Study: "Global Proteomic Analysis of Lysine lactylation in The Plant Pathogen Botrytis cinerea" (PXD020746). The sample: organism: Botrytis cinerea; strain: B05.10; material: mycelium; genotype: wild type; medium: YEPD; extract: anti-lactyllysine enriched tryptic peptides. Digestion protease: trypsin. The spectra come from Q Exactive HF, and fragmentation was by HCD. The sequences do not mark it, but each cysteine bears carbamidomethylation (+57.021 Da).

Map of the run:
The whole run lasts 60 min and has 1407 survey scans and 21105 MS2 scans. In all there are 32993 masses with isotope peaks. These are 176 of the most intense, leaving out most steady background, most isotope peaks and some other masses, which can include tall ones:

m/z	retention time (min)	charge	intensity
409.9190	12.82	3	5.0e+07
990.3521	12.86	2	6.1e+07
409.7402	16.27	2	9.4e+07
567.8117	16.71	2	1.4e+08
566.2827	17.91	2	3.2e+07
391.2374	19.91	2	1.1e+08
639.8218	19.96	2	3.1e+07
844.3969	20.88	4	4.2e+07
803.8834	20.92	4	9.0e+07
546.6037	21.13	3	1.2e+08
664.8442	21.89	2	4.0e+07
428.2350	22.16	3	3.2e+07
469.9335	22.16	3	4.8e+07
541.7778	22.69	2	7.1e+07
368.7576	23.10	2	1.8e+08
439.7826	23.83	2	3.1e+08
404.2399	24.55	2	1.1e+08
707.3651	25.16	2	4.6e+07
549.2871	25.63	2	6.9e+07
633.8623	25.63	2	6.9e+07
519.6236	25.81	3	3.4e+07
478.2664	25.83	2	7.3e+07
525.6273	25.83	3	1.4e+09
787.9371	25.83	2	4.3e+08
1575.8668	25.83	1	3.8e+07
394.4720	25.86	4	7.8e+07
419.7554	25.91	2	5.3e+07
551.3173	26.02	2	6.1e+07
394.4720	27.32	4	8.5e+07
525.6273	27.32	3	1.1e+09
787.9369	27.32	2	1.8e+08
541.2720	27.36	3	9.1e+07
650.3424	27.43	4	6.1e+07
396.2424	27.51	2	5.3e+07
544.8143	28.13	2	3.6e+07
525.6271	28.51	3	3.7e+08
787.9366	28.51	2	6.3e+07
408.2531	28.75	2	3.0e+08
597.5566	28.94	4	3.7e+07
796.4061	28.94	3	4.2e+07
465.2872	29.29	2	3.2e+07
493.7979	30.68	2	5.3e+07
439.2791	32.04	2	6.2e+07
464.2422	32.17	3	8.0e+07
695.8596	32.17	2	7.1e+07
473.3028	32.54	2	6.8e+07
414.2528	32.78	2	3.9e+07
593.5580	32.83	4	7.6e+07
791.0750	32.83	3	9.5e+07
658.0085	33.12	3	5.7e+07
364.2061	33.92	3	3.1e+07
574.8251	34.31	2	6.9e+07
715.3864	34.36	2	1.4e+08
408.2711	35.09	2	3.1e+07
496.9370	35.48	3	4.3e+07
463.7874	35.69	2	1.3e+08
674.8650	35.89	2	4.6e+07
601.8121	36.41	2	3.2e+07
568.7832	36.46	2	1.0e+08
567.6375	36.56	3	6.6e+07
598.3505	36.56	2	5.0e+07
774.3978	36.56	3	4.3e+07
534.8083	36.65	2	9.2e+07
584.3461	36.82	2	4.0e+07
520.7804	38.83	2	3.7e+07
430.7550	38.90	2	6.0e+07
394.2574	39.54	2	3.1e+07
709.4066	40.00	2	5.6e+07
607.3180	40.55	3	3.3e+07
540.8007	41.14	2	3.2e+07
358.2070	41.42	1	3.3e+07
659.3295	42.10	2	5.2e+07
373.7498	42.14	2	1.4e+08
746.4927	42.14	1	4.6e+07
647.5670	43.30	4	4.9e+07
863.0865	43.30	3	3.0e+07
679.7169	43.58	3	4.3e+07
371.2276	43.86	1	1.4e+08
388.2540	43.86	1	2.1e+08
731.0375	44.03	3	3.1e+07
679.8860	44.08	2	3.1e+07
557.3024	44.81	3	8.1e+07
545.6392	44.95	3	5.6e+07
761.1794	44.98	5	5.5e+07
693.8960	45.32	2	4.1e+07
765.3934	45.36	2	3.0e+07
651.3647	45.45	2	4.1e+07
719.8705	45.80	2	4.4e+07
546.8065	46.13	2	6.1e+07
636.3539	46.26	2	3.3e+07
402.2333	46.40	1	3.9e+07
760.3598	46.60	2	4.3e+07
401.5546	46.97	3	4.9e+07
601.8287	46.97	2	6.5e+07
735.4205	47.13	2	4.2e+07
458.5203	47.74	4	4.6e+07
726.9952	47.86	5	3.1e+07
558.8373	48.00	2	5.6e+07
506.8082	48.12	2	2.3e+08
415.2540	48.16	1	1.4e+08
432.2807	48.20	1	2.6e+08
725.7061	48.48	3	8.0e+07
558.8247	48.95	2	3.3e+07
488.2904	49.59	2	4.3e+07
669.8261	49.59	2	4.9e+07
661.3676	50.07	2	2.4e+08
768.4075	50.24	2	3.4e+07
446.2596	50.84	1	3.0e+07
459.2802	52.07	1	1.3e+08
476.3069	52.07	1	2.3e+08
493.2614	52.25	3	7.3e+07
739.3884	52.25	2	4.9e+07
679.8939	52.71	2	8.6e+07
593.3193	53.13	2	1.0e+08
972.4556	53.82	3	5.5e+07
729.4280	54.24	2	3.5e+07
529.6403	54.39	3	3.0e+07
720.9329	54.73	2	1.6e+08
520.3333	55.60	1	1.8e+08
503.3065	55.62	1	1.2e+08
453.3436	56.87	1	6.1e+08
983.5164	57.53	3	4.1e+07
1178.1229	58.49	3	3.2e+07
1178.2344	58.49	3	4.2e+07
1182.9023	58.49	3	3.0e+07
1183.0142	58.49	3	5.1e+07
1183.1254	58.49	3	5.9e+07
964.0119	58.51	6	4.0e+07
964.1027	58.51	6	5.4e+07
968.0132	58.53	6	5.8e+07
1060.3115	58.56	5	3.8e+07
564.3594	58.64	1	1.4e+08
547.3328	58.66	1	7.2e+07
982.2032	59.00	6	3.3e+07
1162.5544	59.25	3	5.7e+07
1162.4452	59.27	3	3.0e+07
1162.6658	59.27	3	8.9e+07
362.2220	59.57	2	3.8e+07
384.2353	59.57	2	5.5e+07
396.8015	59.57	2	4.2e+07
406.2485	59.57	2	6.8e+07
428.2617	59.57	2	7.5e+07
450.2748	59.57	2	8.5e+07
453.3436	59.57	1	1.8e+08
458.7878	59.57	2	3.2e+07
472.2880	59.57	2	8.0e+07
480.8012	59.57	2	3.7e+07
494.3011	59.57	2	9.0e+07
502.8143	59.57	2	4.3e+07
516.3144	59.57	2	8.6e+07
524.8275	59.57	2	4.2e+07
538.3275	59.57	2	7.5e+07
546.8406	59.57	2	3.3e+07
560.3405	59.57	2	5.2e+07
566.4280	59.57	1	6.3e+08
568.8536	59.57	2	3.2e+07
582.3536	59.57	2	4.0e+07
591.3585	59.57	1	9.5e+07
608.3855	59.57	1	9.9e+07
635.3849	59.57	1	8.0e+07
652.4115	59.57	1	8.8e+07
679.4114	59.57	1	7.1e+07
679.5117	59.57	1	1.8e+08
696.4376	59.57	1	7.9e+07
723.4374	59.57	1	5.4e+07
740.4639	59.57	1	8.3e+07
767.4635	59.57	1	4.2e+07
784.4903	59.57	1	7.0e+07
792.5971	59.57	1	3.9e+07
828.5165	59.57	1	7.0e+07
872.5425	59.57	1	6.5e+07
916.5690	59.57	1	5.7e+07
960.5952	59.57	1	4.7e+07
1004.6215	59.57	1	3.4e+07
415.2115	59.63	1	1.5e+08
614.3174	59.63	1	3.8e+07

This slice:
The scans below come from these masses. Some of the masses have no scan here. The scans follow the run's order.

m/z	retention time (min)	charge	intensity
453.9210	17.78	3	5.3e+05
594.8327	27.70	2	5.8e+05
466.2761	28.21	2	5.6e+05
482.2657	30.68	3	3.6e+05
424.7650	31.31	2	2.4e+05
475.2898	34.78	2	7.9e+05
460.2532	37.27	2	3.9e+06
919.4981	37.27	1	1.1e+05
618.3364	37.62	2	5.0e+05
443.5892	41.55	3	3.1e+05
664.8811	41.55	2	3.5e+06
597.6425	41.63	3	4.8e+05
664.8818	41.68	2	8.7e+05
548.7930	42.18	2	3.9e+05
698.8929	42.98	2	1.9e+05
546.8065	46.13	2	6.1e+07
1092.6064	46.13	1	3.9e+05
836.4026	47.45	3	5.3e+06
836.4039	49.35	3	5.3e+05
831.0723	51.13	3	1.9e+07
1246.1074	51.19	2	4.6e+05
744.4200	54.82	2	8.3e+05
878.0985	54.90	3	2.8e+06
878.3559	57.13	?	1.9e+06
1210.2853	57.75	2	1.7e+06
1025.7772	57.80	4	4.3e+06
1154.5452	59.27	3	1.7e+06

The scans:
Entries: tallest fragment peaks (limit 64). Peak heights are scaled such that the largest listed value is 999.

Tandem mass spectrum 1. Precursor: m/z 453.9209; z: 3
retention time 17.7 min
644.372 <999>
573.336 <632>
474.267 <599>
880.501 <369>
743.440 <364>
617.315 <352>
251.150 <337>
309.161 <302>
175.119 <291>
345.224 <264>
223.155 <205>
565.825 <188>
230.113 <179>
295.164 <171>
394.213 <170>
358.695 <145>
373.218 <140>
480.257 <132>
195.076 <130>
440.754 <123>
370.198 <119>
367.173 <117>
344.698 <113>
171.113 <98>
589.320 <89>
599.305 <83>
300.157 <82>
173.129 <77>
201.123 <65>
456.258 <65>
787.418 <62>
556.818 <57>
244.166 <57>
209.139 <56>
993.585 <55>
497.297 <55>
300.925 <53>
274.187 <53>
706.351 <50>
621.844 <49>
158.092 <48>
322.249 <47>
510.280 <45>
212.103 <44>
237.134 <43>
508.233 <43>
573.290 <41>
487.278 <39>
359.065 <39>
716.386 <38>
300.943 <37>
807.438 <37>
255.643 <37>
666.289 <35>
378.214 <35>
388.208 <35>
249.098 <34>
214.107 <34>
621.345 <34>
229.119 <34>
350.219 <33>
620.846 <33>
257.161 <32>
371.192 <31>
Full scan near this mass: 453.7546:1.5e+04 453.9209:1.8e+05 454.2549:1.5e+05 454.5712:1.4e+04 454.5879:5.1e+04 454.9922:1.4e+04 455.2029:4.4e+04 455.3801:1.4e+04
Peaks accounted for: 175.119 is y1, 274.187 is y2, 345.224 is y3, 474.267 is y4, 573.336 is y5, 644.372 is y6, 743.440 is y7, 880.501 is y8, 440.754 is y8++, 993.585 is y9, 497.297 is y9++, 565.825 is y10++, 230.113 is b2, 367.173 is b3, 480.257 is b4, 617.315 is b5, 309.161 is b5++, 716.386 is b6, 358.695 is b6++, 787.418 is b7, 394.213 is b7++, 158.092 is y1-NH3, 257.161 is y2-NH3, 456.258 is y4-H2O, 556.818 is y10-H2O++, 620.846 is y11-H2O++, 621.345 is y11-NH3++, 212.103 is b2-H2O, 599.305 is b5-H2O, 300.157 is b5-H2O++, 589.320 is a5, 171.113 is internal VA, 201.123 is internal VE-CO, 209.139 is internal HV-CO, 223.155 is internal HL-CO, 229.119 is internal VE, 237.134 is internal HV, 251.150 is internal HL, 350.219 is internal LHV, 371.192 is internal AVEA, 388.208 is internal HLH, 487.278 is internal HLHV, 621.844 is y11-NH3++ M+1
Likeliest peptide: TQHLHVAVEAVR, 0.99

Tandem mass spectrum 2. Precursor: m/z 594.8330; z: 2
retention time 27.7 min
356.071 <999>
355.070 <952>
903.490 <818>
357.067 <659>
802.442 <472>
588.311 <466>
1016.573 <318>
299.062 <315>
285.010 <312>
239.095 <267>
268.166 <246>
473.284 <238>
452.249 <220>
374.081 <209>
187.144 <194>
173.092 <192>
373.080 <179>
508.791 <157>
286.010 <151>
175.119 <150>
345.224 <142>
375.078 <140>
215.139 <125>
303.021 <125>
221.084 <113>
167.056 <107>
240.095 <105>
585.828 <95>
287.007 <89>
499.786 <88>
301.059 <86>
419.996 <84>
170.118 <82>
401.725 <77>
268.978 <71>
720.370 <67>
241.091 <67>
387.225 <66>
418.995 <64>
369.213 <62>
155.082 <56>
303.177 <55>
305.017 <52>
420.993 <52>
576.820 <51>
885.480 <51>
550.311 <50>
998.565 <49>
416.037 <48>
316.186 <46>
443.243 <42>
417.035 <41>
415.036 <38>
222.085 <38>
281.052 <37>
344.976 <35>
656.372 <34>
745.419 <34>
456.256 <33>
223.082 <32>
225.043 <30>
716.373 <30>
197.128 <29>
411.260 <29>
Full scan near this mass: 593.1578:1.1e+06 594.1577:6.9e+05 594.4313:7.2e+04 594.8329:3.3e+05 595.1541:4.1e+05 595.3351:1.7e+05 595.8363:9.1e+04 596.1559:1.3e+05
Peaks accounted for: 175.119 is y1, 345.224 is y3, 473.284 is y4, 588.311 is y5, 802.442 is y6, 401.725 is y6++, 903.490 is y7, 452.249 is y7++, 1016.573 is y8, 508.791 is y8++, 173.092 is b2, 387.225 is b4, 456.256 is y4-NH3, 885.480 is y7-H2O, 443.243 is y7-H2O++, 998.565 is y8-H2O, 499.786 is y8-H2O++, 550.311 is y9-H2O++, 155.082 is b2-H2O, 268.166 is b3-H2O, 369.213 is b4-H2O, 585.828 is precursor-H2O++, 316.186 is internal TLT
Likeliest peptide: ATLTK[+86.0368]DQGLR, 0.90

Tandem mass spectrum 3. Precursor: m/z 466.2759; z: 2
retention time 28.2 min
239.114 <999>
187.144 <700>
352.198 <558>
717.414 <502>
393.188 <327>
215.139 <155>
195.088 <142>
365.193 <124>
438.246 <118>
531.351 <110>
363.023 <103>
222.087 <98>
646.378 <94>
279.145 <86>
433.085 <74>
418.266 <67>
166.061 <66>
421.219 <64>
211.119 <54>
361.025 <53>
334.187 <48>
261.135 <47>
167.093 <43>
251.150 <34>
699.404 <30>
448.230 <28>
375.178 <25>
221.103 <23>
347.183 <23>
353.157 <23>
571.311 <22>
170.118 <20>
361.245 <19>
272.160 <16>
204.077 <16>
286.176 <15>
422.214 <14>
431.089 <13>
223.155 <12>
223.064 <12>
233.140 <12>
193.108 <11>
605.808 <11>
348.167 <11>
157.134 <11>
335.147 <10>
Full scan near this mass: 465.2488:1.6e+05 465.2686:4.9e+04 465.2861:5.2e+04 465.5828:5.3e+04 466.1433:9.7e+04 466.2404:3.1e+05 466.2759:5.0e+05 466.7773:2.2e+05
Peaks accounted for: 361.245 is y2, 418.266 is y3, 531.351 is y4, 646.378 is y5, 717.414 is y6, 215.139 is b2, 286.176 is b3, 571.311 is b6, 699.404 is y6-H2O, 187.144 is a2
Likeliest peptide: TIADLGK[+86.0368]K, 0.90

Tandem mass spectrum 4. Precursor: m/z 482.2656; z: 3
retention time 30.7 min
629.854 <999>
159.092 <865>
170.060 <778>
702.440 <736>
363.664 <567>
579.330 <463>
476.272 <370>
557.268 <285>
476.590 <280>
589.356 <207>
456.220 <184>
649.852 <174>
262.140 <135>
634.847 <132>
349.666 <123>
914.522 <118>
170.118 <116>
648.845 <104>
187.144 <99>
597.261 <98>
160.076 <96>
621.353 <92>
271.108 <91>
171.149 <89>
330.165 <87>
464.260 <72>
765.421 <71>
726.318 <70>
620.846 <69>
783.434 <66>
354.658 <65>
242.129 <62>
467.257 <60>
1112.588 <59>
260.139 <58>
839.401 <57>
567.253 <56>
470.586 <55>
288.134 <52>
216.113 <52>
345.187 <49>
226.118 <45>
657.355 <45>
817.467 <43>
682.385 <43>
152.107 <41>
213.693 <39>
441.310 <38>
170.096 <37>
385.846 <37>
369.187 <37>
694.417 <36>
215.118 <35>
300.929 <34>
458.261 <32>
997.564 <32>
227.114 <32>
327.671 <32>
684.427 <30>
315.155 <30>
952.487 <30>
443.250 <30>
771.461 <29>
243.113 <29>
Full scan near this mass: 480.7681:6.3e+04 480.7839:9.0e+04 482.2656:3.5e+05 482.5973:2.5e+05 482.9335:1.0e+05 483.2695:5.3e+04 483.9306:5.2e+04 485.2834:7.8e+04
Peaks accounted for: 262.140 is y2, 476.272 is y3, 589.356 is y4, 702.440 is y5, 817.467 is y6, 914.522 is y7, 579.330 is y9++, 629.854 is y10++, 288.134 is b2, 458.261 is y3-H2O, 684.427 is y5-H2O, 620.846 is y10-H2O++, 726.318 is b6-NH3, 363.664 is b6-NH3++, 839.401 is b7-NH3, 952.487 is b8-NH3, 260.139 is a2, 476.590 is precursor-NH3+++, 330.165 is internal K[+86.0368]D, 345.187 is internal TSR, 369.187 is internal RPD, 441.310 is internal LIK[+86.0368], 443.250 is internal IK[+86.0368]D, 456.220 is internal SRPD, 159.092 is imm(W), 621.353 is y10-H2O++ M+1
Likeliest peptide: WTSRPDLIK[+86.0368]DK, 0.85; or something unlisted, 0.15

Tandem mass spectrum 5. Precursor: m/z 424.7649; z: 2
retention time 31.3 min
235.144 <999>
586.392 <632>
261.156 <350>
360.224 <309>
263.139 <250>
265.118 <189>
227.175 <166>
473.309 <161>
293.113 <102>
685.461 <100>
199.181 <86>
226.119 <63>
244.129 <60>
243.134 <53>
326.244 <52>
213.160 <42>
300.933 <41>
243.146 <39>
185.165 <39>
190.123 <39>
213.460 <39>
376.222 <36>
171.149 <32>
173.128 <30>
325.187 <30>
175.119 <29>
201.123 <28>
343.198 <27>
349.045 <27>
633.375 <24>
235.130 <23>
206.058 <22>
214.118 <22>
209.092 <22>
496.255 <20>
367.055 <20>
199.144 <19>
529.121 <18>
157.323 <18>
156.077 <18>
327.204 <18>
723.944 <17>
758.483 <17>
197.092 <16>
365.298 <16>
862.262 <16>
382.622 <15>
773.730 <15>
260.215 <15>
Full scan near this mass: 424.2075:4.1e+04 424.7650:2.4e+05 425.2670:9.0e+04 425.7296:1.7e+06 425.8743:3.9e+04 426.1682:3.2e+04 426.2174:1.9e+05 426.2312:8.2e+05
Peaks accounted for: 261.156 is y2, 360.224 is y3, 473.309 is y4, 586.392 is y5, 685.461 is y6, 263.139 is b2, 376.222 is b3, 243.146 is y2-H2O, 244.129 is y2-NH3, 343.198 is y3-NH3, 235.144 is a2, 185.165 is internal VL-CO, 199.181 is internal LI-CO, 213.160 is internal VL, 214.118 is internal VN, 227.175 is internal LI, 326.244 is internal VLI, 327.204 is internal IVN
Likeliest peptide: YVLIVNK, 0.90

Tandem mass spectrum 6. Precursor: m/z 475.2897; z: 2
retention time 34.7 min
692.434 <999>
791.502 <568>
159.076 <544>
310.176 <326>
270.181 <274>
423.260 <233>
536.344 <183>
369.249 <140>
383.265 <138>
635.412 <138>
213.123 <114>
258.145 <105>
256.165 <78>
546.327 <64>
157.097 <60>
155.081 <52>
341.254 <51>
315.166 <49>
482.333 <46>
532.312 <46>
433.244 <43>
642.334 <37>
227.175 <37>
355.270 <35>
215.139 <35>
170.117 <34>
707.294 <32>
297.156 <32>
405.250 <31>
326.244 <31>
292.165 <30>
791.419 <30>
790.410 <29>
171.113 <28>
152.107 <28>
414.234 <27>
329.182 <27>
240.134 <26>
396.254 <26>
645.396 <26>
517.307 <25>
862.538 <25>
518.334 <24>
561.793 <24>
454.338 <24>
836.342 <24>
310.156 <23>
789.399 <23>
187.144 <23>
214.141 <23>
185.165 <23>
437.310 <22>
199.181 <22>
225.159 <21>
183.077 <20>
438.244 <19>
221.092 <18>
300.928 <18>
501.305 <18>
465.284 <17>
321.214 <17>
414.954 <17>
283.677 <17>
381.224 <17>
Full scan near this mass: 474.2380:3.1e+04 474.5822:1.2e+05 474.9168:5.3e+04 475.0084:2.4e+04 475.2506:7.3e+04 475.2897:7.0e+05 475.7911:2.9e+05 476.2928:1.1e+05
Peaks accounted for: 310.176 is y2, 423.260 is y3, 536.344 is y4, 635.412 is y5, 692.434 is y6, 791.502 is y7, 396.254 is y7++, 862.538 is y8, 159.076 is b2, 258.145 is b3, 315.166 is b4, 414.234 is b5, 292.165 is y2-H2O, 405.250 is y3-H2O, 518.334 is y4-H2O, 240.134 is b3-H2O, 297.156 is b4-H2O, 157.097 is internal VG, 171.113 is internal AV, 199.181 is internal II-CO, 227.175 is internal II, 256.165 is internal VGV, 270.181 is internal GVI, 326.244 is internal VII, 369.249 is internal VGVI, 383.265 is internal GVII
Likeliest peptide: SAVGVIIYK, 0.99

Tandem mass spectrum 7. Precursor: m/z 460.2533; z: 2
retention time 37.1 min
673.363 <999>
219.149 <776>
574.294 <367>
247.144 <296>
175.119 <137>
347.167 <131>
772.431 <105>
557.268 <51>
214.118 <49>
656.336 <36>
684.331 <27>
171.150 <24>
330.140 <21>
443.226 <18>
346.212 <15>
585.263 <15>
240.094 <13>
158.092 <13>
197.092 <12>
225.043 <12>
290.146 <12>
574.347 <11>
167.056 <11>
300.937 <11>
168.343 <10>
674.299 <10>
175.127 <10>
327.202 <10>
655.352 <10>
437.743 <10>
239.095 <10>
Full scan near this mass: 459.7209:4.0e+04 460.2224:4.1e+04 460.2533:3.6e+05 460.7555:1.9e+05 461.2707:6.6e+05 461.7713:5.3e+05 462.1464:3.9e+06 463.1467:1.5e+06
Peaks accounted for: 175.119 is y1, 290.146 is y2, 347.167 is y3, 574.294 is y5, 673.363 is y6, 772.431 is y7, 247.144 is b2, 346.212 is b3, 158.092 is y1-NH3, 330.140 is y3-NH3, 557.268 is y5-NH3, 655.352 is y6-H2O, 656.336 is y6-NH3, 443.226 is b4-NH3, 219.149 is a2, 214.118 is internal VN, 327.202 is internal VNL
Likeliest peptide: FVVNLGDR, 0.99

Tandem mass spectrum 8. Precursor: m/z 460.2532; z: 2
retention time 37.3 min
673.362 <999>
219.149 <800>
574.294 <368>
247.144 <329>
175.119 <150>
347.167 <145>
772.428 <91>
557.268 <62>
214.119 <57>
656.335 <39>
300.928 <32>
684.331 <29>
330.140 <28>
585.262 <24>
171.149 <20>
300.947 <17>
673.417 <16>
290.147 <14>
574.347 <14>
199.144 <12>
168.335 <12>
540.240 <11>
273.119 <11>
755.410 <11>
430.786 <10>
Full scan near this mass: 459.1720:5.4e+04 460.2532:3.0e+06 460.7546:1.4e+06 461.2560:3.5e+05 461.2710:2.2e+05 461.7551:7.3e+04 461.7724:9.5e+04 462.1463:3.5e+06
Same precursor as scan 7 and at about the same time. Recurring here: that scan's b2, y1, y2, y3, y5, y6 and y7.
Peaks accounted for: 175.119 is y1, 290.147 is y2, 347.167 is y3, 574.294 is y5, 673.362 is y6, 772.428 is y7, 247.144 is b2, 273.119 is y2-NH3, 330.140 is y3-NH3, 557.268 is y5-NH3, 656.335 is y6-NH3, 755.410 is y7-NH3, 219.149 is a2, 171.149 is internal VV-CO, 199.144 is internal VV, 214.119 is internal VN
Likeliest peptide: FVVNLGDR, 0.99

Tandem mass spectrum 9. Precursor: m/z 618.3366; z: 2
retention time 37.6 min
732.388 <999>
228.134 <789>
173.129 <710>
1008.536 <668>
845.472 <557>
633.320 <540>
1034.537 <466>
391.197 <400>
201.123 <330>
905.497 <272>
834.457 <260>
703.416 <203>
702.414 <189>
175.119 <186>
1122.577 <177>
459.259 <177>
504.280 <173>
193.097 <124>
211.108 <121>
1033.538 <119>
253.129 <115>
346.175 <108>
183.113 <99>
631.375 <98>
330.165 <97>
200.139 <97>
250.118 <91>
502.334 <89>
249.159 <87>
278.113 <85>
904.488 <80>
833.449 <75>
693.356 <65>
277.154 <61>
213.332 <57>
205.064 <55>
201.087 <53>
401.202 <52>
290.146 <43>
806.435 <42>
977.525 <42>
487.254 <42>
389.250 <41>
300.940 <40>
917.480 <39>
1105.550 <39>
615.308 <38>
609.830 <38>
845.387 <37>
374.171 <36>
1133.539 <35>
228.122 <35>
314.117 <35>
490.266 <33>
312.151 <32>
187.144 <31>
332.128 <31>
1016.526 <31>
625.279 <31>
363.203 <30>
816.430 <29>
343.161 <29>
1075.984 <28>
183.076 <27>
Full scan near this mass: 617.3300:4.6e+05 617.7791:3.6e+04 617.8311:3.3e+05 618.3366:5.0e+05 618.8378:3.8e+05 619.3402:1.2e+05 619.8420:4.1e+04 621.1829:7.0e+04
Peaks accounted for: 175.119 is y1, 290.146 is y2, 633.320 is y4, 845.472 is y6, 1008.536 is y7, 1122.577 is y8, 228.134 is b2, 391.197 is b3, 504.280 is b4, 732.388 is b6, 615.308 is y4-H2O, 1105.550 is y8-NH3, 211.108 is b2-NH3, 374.171 is b3-NH3, 487.254 is b4-NH3, 200.139 is a2, 363.203 is a3, 249.159 is internal YL-CO, 250.118 is internal NY-CO, 277.154 is internal YL, 278.113 is internal NY, 330.165 is internal K[+86.0368]D, 490.266 is internal NYLV
Likeliest peptide: INYLVEK[+86.0368]DR, 0.90

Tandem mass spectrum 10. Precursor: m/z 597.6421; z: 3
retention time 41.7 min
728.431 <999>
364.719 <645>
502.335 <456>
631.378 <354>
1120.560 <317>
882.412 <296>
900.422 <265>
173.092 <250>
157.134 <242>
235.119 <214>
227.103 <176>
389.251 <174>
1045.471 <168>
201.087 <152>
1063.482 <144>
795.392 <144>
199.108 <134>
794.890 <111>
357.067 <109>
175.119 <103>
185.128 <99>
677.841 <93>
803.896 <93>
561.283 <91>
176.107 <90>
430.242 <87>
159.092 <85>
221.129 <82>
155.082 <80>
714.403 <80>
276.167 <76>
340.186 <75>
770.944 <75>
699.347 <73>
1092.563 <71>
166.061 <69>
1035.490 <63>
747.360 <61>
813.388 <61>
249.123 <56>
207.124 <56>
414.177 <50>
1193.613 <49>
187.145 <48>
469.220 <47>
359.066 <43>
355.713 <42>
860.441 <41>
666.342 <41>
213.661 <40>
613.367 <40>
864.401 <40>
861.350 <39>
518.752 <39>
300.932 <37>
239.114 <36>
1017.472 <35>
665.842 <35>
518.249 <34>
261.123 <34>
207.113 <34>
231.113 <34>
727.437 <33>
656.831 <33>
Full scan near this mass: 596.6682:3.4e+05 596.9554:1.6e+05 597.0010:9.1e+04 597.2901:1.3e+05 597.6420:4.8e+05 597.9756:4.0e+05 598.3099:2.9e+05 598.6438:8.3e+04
Peaks accounted for: 175.119 is y1, 276.167 is y2, 389.251 is y3, 502.335 is y4, 631.378 is y5, 728.431 is y6, 364.719 is y6++, 1092.563 is y10, 1193.613 is y11, 665.842 is y12++, 803.896 is y14++, 860.441 is y15++, 185.128 is b2, 699.347 is b6, 813.388 is b8, 900.422 is b9, 1063.482 is b10, 613.367 is y5-H2O, 355.713 is y6-H2O++, 656.831 is y12-H2O++, 794.890 is y14-H2O++, 882.412 is b9-H2O, 1045.471 is b10-H2O, 157.134 is a2, 1035.490 is a10, 199.108 is internal PE-CO, 227.103 is internal PE, 239.114 is internal HT, 261.123 is internal YP, 340.186 is internal PEL, 414.177 is internal FEH, 666.342 is y12++ M+1, 795.392 is y14-H2O++ M+1
Likeliest peptide: ALFEHTGGSYPELITR, 0.99

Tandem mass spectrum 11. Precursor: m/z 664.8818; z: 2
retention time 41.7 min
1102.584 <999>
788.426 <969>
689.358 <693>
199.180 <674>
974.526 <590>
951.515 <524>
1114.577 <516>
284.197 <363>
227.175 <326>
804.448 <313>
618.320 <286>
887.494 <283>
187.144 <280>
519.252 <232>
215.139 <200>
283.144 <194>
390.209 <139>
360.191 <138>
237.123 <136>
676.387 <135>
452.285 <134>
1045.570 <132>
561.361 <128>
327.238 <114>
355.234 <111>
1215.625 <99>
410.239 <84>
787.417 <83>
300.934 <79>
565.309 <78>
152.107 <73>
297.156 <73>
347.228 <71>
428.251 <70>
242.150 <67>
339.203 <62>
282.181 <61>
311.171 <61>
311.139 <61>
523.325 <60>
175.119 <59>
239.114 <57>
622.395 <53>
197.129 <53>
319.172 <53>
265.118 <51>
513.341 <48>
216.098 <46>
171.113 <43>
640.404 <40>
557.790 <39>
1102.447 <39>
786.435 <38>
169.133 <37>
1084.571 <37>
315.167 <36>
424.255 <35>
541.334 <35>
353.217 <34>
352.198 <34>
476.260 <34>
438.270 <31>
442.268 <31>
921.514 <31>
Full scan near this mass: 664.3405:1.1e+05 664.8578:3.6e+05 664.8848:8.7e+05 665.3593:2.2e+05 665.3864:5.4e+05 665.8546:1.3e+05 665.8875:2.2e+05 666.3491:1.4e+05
Peaks accounted for: 175.119 is y1, 319.172 is y3, 390.209 is y4, 519.252 is y5, 618.320 is y6, 689.358 is y7, 788.426 is y8, 887.494 is y9, 974.526 is y10, 1045.570 is y11, 1102.584 is y12, 227.175 is b2, 284.197 is b3, 355.234 is b4, 442.268 is b5, 541.334 is b6, 640.404 is b7, 1084.571 is y12-H2O, 424.255 is b5-H2O, 523.325 is b6-H2O, 622.395 is b7-H2O, 199.180 is a2, 327.238 is a4, 513.341 is a6, 171.113 is internal LG, 216.098 is internal GAS, 242.150 is internal LGA, 315.167 is internal GASV
Likeliest peptide: LLGASVVAVEAGSR, 0.99

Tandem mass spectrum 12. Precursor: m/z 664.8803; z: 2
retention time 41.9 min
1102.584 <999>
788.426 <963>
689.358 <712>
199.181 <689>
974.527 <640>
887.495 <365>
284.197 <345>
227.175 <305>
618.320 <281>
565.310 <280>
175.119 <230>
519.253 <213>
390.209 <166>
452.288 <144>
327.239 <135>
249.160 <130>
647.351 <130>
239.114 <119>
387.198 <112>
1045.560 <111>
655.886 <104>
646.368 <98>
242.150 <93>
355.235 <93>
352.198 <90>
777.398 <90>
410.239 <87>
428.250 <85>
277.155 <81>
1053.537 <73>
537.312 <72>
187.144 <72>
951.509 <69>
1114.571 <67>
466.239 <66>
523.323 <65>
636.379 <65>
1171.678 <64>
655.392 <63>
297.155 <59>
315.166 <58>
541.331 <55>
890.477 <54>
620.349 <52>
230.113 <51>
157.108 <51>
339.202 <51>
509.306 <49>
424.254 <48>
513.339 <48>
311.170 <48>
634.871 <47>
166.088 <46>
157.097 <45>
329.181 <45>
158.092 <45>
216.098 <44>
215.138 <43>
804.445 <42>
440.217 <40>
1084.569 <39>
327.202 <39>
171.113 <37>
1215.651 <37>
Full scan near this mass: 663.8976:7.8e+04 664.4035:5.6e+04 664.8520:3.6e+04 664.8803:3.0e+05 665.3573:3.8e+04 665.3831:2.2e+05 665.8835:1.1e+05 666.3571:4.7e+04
Same precursor as scan 11 and at about the same time. Recurring here: scan 11's y5, y6, y7, y8, y9, y10, y11 and y12.
Peaks accounted for: 175.119 is y1, 390.209 is y4, 519.253 is y5, 618.320 is y6, 689.358 is y7, 788.426 is y8, 887.495 is y9, 974.527 is y10, 1045.560 is y11, 1102.584 is y12, 227.175 is b2, 284.197 is b3, 355.235 is b4, 541.331 is b6, 157.108 is y1-H2O, 158.092 is y1-NH3, 1084.569 is y12-H2O, 424.254 is b5-H2O, 523.323 is b6-H2O, 199.181 is a2, 327.239 is a4, 513.339 is a6, 171.113 is internal LG, 216.098 is internal GAS, 242.150 is internal LGA, 315.166 is internal GASV, 329.181 is internal LGAS
Likeliest peptide: LLGASVVAVEAGSR, 0.99

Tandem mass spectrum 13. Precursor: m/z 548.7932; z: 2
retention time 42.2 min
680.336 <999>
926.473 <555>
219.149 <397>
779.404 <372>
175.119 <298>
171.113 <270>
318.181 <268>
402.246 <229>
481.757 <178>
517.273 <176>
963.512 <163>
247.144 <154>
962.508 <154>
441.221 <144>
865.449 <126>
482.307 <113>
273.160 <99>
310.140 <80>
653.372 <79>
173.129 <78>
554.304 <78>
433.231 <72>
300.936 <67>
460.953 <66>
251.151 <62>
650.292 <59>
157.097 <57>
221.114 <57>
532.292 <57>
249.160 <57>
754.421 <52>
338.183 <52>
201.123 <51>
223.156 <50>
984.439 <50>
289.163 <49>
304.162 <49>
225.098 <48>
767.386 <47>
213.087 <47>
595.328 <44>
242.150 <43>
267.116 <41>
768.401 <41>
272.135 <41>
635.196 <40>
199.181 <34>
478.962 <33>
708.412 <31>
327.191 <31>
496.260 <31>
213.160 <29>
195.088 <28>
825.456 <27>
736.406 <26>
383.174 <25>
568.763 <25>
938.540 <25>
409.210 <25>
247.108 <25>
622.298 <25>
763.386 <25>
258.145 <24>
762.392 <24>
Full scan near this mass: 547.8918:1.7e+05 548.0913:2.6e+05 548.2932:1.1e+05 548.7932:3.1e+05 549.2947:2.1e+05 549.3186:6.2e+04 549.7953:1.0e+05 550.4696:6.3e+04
Peaks accounted for: 175.119 is y1, 289.163 is y2, 402.246 is y3, 517.273 is y4, 680.336 is y5, 779.404 is y6, 926.473 is y7, 171.113 is b2, 318.181 is b3, 272.135 is y2-NH3, 219.149 is internal VF-CO, 247.144 is internal VF
Likeliest peptide: AVFVYDLNR, 0.99
Probably co-isolated: GVGPDKDHIYLQLSHLPPDVLHER (5+, m/z 547.89): 157.097 is b2, 304.162 is y2, 441.221 is y3, 554.304 is y4, 653.372 is y5, 768.401 is y6, 865.449 is y7, 962.508 is y8

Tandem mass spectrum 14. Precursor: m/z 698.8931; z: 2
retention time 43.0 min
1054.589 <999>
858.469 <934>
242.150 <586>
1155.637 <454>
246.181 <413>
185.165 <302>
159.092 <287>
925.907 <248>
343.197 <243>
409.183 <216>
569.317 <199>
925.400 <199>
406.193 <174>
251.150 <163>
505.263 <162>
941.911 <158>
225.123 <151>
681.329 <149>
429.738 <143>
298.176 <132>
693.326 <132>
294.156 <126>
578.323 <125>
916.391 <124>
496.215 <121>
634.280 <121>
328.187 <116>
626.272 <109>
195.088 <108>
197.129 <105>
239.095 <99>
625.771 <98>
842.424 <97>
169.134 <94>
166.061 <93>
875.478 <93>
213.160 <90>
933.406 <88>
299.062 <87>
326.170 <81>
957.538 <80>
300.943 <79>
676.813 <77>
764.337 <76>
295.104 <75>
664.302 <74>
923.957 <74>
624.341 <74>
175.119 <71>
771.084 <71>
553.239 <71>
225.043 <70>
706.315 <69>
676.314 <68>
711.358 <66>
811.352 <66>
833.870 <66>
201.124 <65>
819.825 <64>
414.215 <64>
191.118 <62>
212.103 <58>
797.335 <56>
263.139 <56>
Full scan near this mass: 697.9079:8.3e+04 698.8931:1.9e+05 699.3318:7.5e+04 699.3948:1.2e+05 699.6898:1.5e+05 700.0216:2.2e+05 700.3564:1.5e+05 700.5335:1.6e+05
Peaks accounted for: 175.119 is y1, 858.469 is y8, 429.738 is y8++, 957.538 is y9, 1054.589 is y10, 1155.637 is y11, 578.323 is y11++, 242.150 is b2, 343.197 is b3, 569.317 is y11-H2O++, 225.123 is b2-NH3, 326.170 is b3-NH3, 169.134 is internal PV-CO, 197.129 is internal PV, 201.124 is internal IS, 298.176 is internal TPV
Likeliest peptide: LQTPVPSDIAISR, 0.90

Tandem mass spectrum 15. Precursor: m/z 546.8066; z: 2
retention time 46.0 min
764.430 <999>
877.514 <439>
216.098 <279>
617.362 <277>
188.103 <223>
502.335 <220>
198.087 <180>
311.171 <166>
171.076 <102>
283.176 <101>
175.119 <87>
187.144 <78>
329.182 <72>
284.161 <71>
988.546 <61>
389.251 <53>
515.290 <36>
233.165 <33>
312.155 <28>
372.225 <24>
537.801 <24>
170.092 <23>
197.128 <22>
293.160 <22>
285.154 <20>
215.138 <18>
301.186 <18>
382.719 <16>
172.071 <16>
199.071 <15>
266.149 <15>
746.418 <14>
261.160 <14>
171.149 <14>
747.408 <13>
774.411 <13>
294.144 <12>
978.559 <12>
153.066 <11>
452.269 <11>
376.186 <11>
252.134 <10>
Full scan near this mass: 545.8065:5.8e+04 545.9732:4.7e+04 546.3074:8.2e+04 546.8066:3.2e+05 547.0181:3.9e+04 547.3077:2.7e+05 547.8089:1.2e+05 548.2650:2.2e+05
Peaks accounted for: 175.119 is y1, 389.251 is y2, 502.335 is y3, 617.362 is y4, 764.430 is y5, 382.719 is y5++, 877.514 is y6, 978.559 is y7, 216.098 is b2, 329.182 is b3, 372.225 is y2-NH3, 746.418 is y5-H2O, 747.408 is y5-NH3, 198.087 is b2-H2O, 199.071 is b2-NH3, 311.171 is b3-H2O, 312.155 is b3-NH3, 188.103 is a2, 301.186 is a3, 537.801 is precursor-H2O++, 187.144 is internal TI-CO, 197.128 is internal TI-H2O, 215.138 is internal TI, 233.165 is internal IF-CO, 261.160 is internal IF, 376.186 is internal IFD
Likeliest peptide: NTIFDIK[+86.0368]R, 0.90

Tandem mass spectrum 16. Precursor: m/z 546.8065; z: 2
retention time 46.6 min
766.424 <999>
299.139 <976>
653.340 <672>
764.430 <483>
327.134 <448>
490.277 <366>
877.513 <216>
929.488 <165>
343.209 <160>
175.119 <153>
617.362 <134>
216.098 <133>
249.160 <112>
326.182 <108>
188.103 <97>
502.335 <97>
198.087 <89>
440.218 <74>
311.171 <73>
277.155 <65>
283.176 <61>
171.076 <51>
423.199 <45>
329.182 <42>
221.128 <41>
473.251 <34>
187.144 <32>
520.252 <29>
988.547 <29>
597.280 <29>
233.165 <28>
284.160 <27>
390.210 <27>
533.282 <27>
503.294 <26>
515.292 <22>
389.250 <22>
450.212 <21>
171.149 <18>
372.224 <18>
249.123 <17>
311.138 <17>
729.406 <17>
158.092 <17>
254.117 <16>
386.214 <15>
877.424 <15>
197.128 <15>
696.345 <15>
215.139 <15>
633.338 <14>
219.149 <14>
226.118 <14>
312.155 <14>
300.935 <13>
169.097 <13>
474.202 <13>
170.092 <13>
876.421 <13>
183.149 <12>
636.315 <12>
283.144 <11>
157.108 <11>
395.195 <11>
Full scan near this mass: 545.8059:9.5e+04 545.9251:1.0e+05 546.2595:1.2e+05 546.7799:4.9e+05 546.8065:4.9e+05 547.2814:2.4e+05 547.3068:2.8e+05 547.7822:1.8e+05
Same precursor as scan 15. Shared peaks include that scan's b2, b3, y1, y2, y3, y4, y5 and y6.
Peaks accounted for: 175.119 is y1, 389.250 is y2, 502.335 is y3, 617.362 is y4, 764.430 is y5, 877.513 is y6, 216.098 is b2, 329.182 is b3, 157.108 is y1-H2O, 158.092 is y1-NH3, 372.224 is y2-NH3, 198.087 is b2-H2O, 311.171 is b3-H2O, 312.155 is b3-NH3, 188.103 is a2
Likeliest peptide: NTIFDIK[+86.0368]R, 0.90

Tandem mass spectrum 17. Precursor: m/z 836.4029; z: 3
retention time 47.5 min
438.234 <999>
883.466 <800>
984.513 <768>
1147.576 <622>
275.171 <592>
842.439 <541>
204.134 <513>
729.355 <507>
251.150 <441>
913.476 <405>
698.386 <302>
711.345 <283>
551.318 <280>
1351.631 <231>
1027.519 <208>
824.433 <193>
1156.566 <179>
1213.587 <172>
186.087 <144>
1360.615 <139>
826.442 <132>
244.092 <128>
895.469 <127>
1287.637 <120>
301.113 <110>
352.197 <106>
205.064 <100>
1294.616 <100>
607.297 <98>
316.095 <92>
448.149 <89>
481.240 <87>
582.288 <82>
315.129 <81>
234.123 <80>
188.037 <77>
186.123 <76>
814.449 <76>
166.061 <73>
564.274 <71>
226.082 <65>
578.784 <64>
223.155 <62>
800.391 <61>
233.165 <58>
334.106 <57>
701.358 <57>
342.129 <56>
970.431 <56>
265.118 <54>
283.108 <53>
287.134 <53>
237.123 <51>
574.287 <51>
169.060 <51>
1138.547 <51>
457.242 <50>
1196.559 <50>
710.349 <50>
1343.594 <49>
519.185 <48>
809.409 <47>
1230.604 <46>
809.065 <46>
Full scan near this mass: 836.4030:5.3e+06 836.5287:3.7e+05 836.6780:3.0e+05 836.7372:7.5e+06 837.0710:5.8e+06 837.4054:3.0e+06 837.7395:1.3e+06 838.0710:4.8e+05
Peaks accounted for: 204.134 is y2, 275.171 is y3, 438.234 is y4, 551.318 is y5, 698.386 is y6, 826.442 is y7, 883.466 is y8, 984.513 is y9, 1147.576 is y10, 574.287 is y10++, 1294.616 is y11, 1351.631 is y12, 251.150 is b2, 352.197 is b3, 481.240 is b4, 582.288 is b5, 729.355 is b6, 842.439 is b7, 913.476 is b8, 457.242 is b8++, 1027.519 is b9, 1156.566 is b10, 578.784 is b10++, 1213.587 is b11, 607.297 is b11++, 1360.615 is b12, 186.123 is y2-H2O, 1287.637 is y12-CH4SO, 564.274 is b5-H2O, 711.345 is b6-H2O, 824.433 is b7-H2O, 895.469 is b8-H2O, 1138.547 is b10-H2O, 1196.559 is b11-NH3, 1343.594 is b12-NH3, 970.431 is b17-NH3++, 223.155 is a2, 701.358 is a6, 814.449 is a7, 186.087 is internal AN, 205.064 is internal GM[+15.9949], 226.082 is internal NE-H2O, 237.123 is internal YT-CO, 244.092 is internal NE, 265.118 is internal YT, 287.134 is internal TGQ, 301.113 is internal NEG, 315.129 is internal ANE, 316.095 is internal EGM[+15.9949]-H2O, 334.106 is internal EGM[+15.9949], 448.149 is internal NEGM[+15.9949]
Likeliest peptide: LHTETFIANEGM[+15.9949]YTGQFIYAGK, 0.99

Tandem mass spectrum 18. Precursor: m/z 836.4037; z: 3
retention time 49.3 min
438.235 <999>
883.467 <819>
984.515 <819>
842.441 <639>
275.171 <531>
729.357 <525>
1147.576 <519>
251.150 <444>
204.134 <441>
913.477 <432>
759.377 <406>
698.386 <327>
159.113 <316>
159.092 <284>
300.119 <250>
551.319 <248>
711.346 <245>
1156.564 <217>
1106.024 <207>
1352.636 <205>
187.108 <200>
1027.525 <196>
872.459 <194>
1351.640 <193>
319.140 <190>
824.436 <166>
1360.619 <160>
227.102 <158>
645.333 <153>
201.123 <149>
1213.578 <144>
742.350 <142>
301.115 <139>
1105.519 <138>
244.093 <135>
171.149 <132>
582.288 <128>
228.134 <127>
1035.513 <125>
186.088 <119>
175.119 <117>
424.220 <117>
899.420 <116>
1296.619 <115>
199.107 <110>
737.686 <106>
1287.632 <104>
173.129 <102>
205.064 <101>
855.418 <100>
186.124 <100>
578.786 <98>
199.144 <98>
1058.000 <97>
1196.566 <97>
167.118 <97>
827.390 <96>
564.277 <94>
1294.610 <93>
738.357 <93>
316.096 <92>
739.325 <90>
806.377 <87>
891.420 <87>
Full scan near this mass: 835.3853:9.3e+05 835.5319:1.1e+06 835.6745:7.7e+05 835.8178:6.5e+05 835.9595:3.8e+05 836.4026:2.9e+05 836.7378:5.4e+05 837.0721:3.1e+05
The same precursor as scan 17, but 2 min later. The peaks in common include that scan's y4, y5, y6, y8, y9, y10, y11 and y12.
Peaks accounted for: 204.134 is y2, 275.171 is y3, 438.235 is y4, 551.319 is y5, 698.386 is y6, 883.467 is y8, 984.515 is y9, 1147.576 is y10, 1294.610 is y11, 1351.640 is y12, 251.150 is b2, 582.288 is b5, 729.357 is b6, 842.441 is b7, 913.477 is b8, 1027.525 is b9, 1156.564 is b10, 578.786 is b10++, 1213.578 is b11, 1360.619 is b12, 186.124 is y2-H2O, 187.108 is y2-NH3, 1287.632 is y12-CH4SO, 564.277 is b5-H2O, 711.346 is b6-H2O, 824.436 is b7-H2O, 1196.566 is b11-NH3, 1296.619 is b12-CH4SO, 186.088 is internal AN, 205.064 is internal GM[+15.9949], 244.093 is internal NE, 301.115 is internal NEG, 424.220 is internal FIY, 1352.636 is y12 M+1
Likeliest peptide: LHTETFIANEGM[+15.9949]YTGQFIYAGK, 0.99

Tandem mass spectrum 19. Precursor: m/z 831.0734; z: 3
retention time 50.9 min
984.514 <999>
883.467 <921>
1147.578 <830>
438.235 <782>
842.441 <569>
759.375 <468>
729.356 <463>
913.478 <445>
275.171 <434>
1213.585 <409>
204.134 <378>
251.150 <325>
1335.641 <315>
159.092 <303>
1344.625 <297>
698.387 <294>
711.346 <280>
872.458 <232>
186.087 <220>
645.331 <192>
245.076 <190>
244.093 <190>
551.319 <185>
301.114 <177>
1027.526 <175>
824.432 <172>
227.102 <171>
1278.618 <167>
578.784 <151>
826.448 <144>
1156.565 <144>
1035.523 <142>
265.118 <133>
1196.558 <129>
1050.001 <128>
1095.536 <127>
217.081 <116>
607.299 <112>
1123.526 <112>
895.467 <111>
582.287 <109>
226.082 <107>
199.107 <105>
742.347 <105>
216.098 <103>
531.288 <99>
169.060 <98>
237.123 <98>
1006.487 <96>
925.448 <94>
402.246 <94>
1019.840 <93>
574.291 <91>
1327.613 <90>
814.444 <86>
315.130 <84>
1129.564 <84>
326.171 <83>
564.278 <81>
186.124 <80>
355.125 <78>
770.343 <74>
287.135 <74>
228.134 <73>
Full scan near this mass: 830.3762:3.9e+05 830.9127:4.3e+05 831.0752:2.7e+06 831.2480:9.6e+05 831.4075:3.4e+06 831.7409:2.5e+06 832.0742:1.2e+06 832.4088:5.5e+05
Against scan 17, the neutral mass is about 15.99 Da lighter. Shared peaks include that scan's y4, y5, y6, y7, y8, y9, y10 and y10++. Moved by the same mass: scan 17's b12 to 1344.625, y11 to 1278.618, y12 to 1335.641.
Peaks accounted for: 204.134 is y2, 275.171 is y3, 438.235 is y4, 551.319 is y5, 698.387 is y6, 826.448 is y7, 883.467 is y8, 984.514 is y9, 1147.578 is y10, 574.291 is y10++, 1278.618 is y11, 1335.641 is y12, 251.150 is b2, 582.287 is b5, 729.356 is b6, 842.441 is b7, 913.478 is b8, 1027.526 is b9, 1156.565 is b10, 578.784 is b10++, 1213.585 is b11, 607.299 is b11++, 1344.625 is b12, 186.124 is y2-H2O, 1129.564 is y10-H2O, 564.278 is b5-H2O, 711.346 is b6-H2O, 824.432 is b7-H2O, 895.467 is b8-H2O, 1196.558 is b11-NH3, 814.444 is a7, 186.087 is internal AN, 216.098 is internal NE-CO, 226.082 is internal NE-H2O, 237.123 is internal YT-CO, 244.093 is internal NE, 265.118 is internal YT, 287.135 is internal TGQ, 301.114 is internal NEG, 315.130 is internal ANE
Likeliest peptide: LHTETFIANEGMYTGQFIYAGK, 0.99

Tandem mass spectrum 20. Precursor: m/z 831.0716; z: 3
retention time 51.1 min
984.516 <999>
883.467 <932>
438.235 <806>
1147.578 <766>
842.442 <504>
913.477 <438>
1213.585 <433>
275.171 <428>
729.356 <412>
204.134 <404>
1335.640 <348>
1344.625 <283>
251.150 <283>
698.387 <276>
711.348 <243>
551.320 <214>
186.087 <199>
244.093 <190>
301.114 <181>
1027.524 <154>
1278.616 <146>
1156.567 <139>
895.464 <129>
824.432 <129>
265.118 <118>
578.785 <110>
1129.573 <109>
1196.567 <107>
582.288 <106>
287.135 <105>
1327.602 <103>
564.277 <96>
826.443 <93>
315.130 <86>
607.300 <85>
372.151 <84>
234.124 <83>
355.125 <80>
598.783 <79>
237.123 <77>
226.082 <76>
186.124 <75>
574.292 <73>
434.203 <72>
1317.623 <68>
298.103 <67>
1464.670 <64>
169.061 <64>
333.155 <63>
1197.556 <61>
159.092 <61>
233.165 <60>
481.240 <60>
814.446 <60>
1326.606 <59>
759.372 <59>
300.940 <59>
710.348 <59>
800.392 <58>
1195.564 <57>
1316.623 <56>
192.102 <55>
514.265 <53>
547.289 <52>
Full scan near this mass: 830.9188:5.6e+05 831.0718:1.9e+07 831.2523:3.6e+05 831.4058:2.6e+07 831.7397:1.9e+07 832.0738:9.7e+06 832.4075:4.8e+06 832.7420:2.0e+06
Same precursor as scan 19 and at about the same time. The peaks in common include scan 19's y6, y7, y8, y9, y10, y10++, y11 and y12.
Peaks accounted for: 204.134 is y2, 275.171 is y3, 438.235 is y4, 551.320 is y5, 698.387 is y6, 826.443 is y7, 883.467 is y8, 984.516 is y9, 1147.578 is y10, 574.292 is y10++, 1278.616 is y11, 1335.640 is y12, 1464.670 is y13, 251.150 is b2, 481.240 is b4, 582.288 is b5, 729.356 is b6, 842.442 is b7, 913.477 is b8, 1027.524 is b9, 514.265 is b9++, 1156.567 is b10, 578.785 is b10++, 1213.585 is b11, 607.300 is b11++, 1344.625 is b12, 186.124 is y2-H2O, 1129.573 is y10-H2O, 1317.623 is y12-H2O, 564.277 is b5-H2O, 711.348 is b6-H2O, 824.432 is b7-H2O, 895.464 is b8-H2O, 1195.564 is b11-H2O, 1196.567 is b11-NH3, 598.783 is b11-NH3++, 1326.606 is b12-H2O, 1327.602 is b12-NH3, 814.446 is a7, 1316.623 is a12, 186.087 is internal AN, 226.082 is internal NE-H2O, 237.123 is internal YT-CO, 244.093 is internal NE, 265.118 is internal YT, 287.135 is internal TGQ, 301.114 is internal NEG, 315.130 is internal ANE, 333.155 is internal GQF, 372.151 is internal ANEG, 434.203 is internal TGQF
Likeliest peptide: LHTETFIANEGMYTGQFIYAGK, 0.99

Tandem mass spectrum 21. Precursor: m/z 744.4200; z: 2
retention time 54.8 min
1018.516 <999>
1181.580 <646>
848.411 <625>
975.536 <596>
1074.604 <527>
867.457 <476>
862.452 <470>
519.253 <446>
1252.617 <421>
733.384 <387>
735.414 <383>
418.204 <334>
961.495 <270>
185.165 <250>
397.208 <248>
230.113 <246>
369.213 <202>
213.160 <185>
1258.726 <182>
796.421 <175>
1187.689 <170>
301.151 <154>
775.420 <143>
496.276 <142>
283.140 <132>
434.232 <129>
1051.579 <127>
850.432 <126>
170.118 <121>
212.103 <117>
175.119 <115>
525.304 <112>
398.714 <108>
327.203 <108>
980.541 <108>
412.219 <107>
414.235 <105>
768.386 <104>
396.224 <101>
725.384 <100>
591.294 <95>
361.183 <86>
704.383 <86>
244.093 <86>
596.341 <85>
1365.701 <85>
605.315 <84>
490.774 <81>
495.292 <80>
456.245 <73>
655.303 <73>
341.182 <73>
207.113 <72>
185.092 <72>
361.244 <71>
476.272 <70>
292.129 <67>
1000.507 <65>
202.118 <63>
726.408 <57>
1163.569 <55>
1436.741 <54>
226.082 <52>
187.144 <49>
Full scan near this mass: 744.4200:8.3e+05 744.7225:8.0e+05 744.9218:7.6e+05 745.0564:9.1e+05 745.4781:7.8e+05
Peaks accounted for: 361.244 is y3, 476.272 is y4, 605.315 is y5, 704.383 is y6, 775.420 is y7, 862.452 is y8, 975.536 is y9, 1074.604 is y10, 1187.689 is y11, 1258.726 is y12, 230.113 is b2, 301.151 is b3, 414.235 is b4, 212.103 is b2-H2O, 283.140 is b3-H2O, 396.224 is b4-H2O, 397.208 is b4-NH3, 495.292 is b5-H2O, 496.276 is b5-NH3, 202.118 is a2, 735.414 is precursor-H2O++
Likeliest peptide: QTAIVLSAVEDTLK, 0.99

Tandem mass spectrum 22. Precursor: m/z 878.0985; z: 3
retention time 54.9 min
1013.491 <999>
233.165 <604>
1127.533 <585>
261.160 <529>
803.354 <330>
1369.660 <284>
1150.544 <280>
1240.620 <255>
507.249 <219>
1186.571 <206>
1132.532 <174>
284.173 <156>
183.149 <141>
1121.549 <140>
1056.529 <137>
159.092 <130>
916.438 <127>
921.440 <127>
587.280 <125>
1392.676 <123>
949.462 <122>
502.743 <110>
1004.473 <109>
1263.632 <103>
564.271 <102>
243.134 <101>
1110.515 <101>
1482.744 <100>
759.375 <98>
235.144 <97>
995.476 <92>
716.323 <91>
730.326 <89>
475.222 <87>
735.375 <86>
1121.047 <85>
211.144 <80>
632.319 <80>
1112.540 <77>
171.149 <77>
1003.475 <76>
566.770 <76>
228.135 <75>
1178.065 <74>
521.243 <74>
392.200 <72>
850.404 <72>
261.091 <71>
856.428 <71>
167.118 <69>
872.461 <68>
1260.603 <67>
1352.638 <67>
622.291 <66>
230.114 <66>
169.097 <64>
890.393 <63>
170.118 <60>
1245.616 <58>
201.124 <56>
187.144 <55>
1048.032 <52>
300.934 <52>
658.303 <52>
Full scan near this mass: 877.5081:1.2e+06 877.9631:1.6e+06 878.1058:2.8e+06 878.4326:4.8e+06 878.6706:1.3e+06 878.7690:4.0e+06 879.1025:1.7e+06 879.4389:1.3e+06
Peaks accounted for: 284.173 is y2, 587.280 is y5, 716.323 is y6, 803.354 is y7, 916.438 is y8, 1013.491 is y9, 507.249 is y9++, 1127.533 is y10, 564.271 is y10++, 1240.620 is y11, 1369.660 is y12, 1482.744 is y13, 856.428 is y15++, 949.462 is y17++, 1056.529 is y18++, 1121.047 is y19++, 1186.571 is y20++, 261.160 is b2, 392.200 is b3, 521.243 is b4, 735.375 is b5, 850.404 is b6, 921.440 is b7, 1150.544 is b9, 1263.632 is b10, 632.319 is b10++, 1392.676 is b11, 995.476 is y9-H2O, 1110.515 is y10-NH3, 1352.638 is y12-NH3, 1112.540 is y19-NH3++, 1178.065 is y20-NH3++, 1004.473 is b8-H2O, 502.743 is b8-H2O++, 1132.532 is b9-H2O, 566.770 is b9-H2O++, 1245.616 is b10-H2O, 233.165 is a2, 183.149 is internal PL-CO, 201.124 is internal LS, 211.144 is internal PL, 228.135 is internal IN, 230.114 is internal TQ, 243.134 is internal IE, 261.091 is internal ME, 475.222 is internal MEK[+86.0368], 622.291 is internal FMEK[+86.0368], 1121.549 is y19++ M+1
Likeliest peptide: IFMEK[+86.0368]DATQIEINPLSETSDHK, 0.85; or something unlisted, 0.15

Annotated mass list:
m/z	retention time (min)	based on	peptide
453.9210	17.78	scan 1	TQHLHVAVEAVR
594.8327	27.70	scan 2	ATLTK[+86.0368]DQGLR
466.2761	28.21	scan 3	TIADLGK[+86.0368]K
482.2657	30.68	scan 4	WTSRPDLIK[+86.0368]DK
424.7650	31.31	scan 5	YVLIVNK
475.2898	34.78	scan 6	SAVGVIIYK
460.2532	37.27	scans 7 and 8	FVVNLGDR
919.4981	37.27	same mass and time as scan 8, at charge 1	FVVNLGDR
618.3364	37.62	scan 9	INYLVEK[+86.0368]DR
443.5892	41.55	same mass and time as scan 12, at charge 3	LLGASVVAVEAGSR
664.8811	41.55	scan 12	LLGASVVAVEAGSR
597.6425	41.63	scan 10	ALFEHTGGSYPELITR
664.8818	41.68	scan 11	LLGASVVAVEAGSR
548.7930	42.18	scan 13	AVFVYDLNR
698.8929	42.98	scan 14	LQTPVPSDIAISR
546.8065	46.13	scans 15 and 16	NTIFDIK[+86.0368]R
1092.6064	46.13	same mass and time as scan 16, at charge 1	NTIFDIK[+86.0368]R
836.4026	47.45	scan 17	LHTETFIANEGM[+15.9949]YTGQFIYAGK
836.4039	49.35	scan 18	LHTETFIANEGM[+15.9949]YTGQFIYAGK
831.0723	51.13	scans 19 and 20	LHTETFIANEGMYTGQFIYAGK
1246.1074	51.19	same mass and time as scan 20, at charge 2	LHTETFIANEGMYTGQFIYAGK
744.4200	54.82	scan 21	QTAIVLSAVEDTLK
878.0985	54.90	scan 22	IFMEK[+86.0368]DATQIEINPLSETSDHK
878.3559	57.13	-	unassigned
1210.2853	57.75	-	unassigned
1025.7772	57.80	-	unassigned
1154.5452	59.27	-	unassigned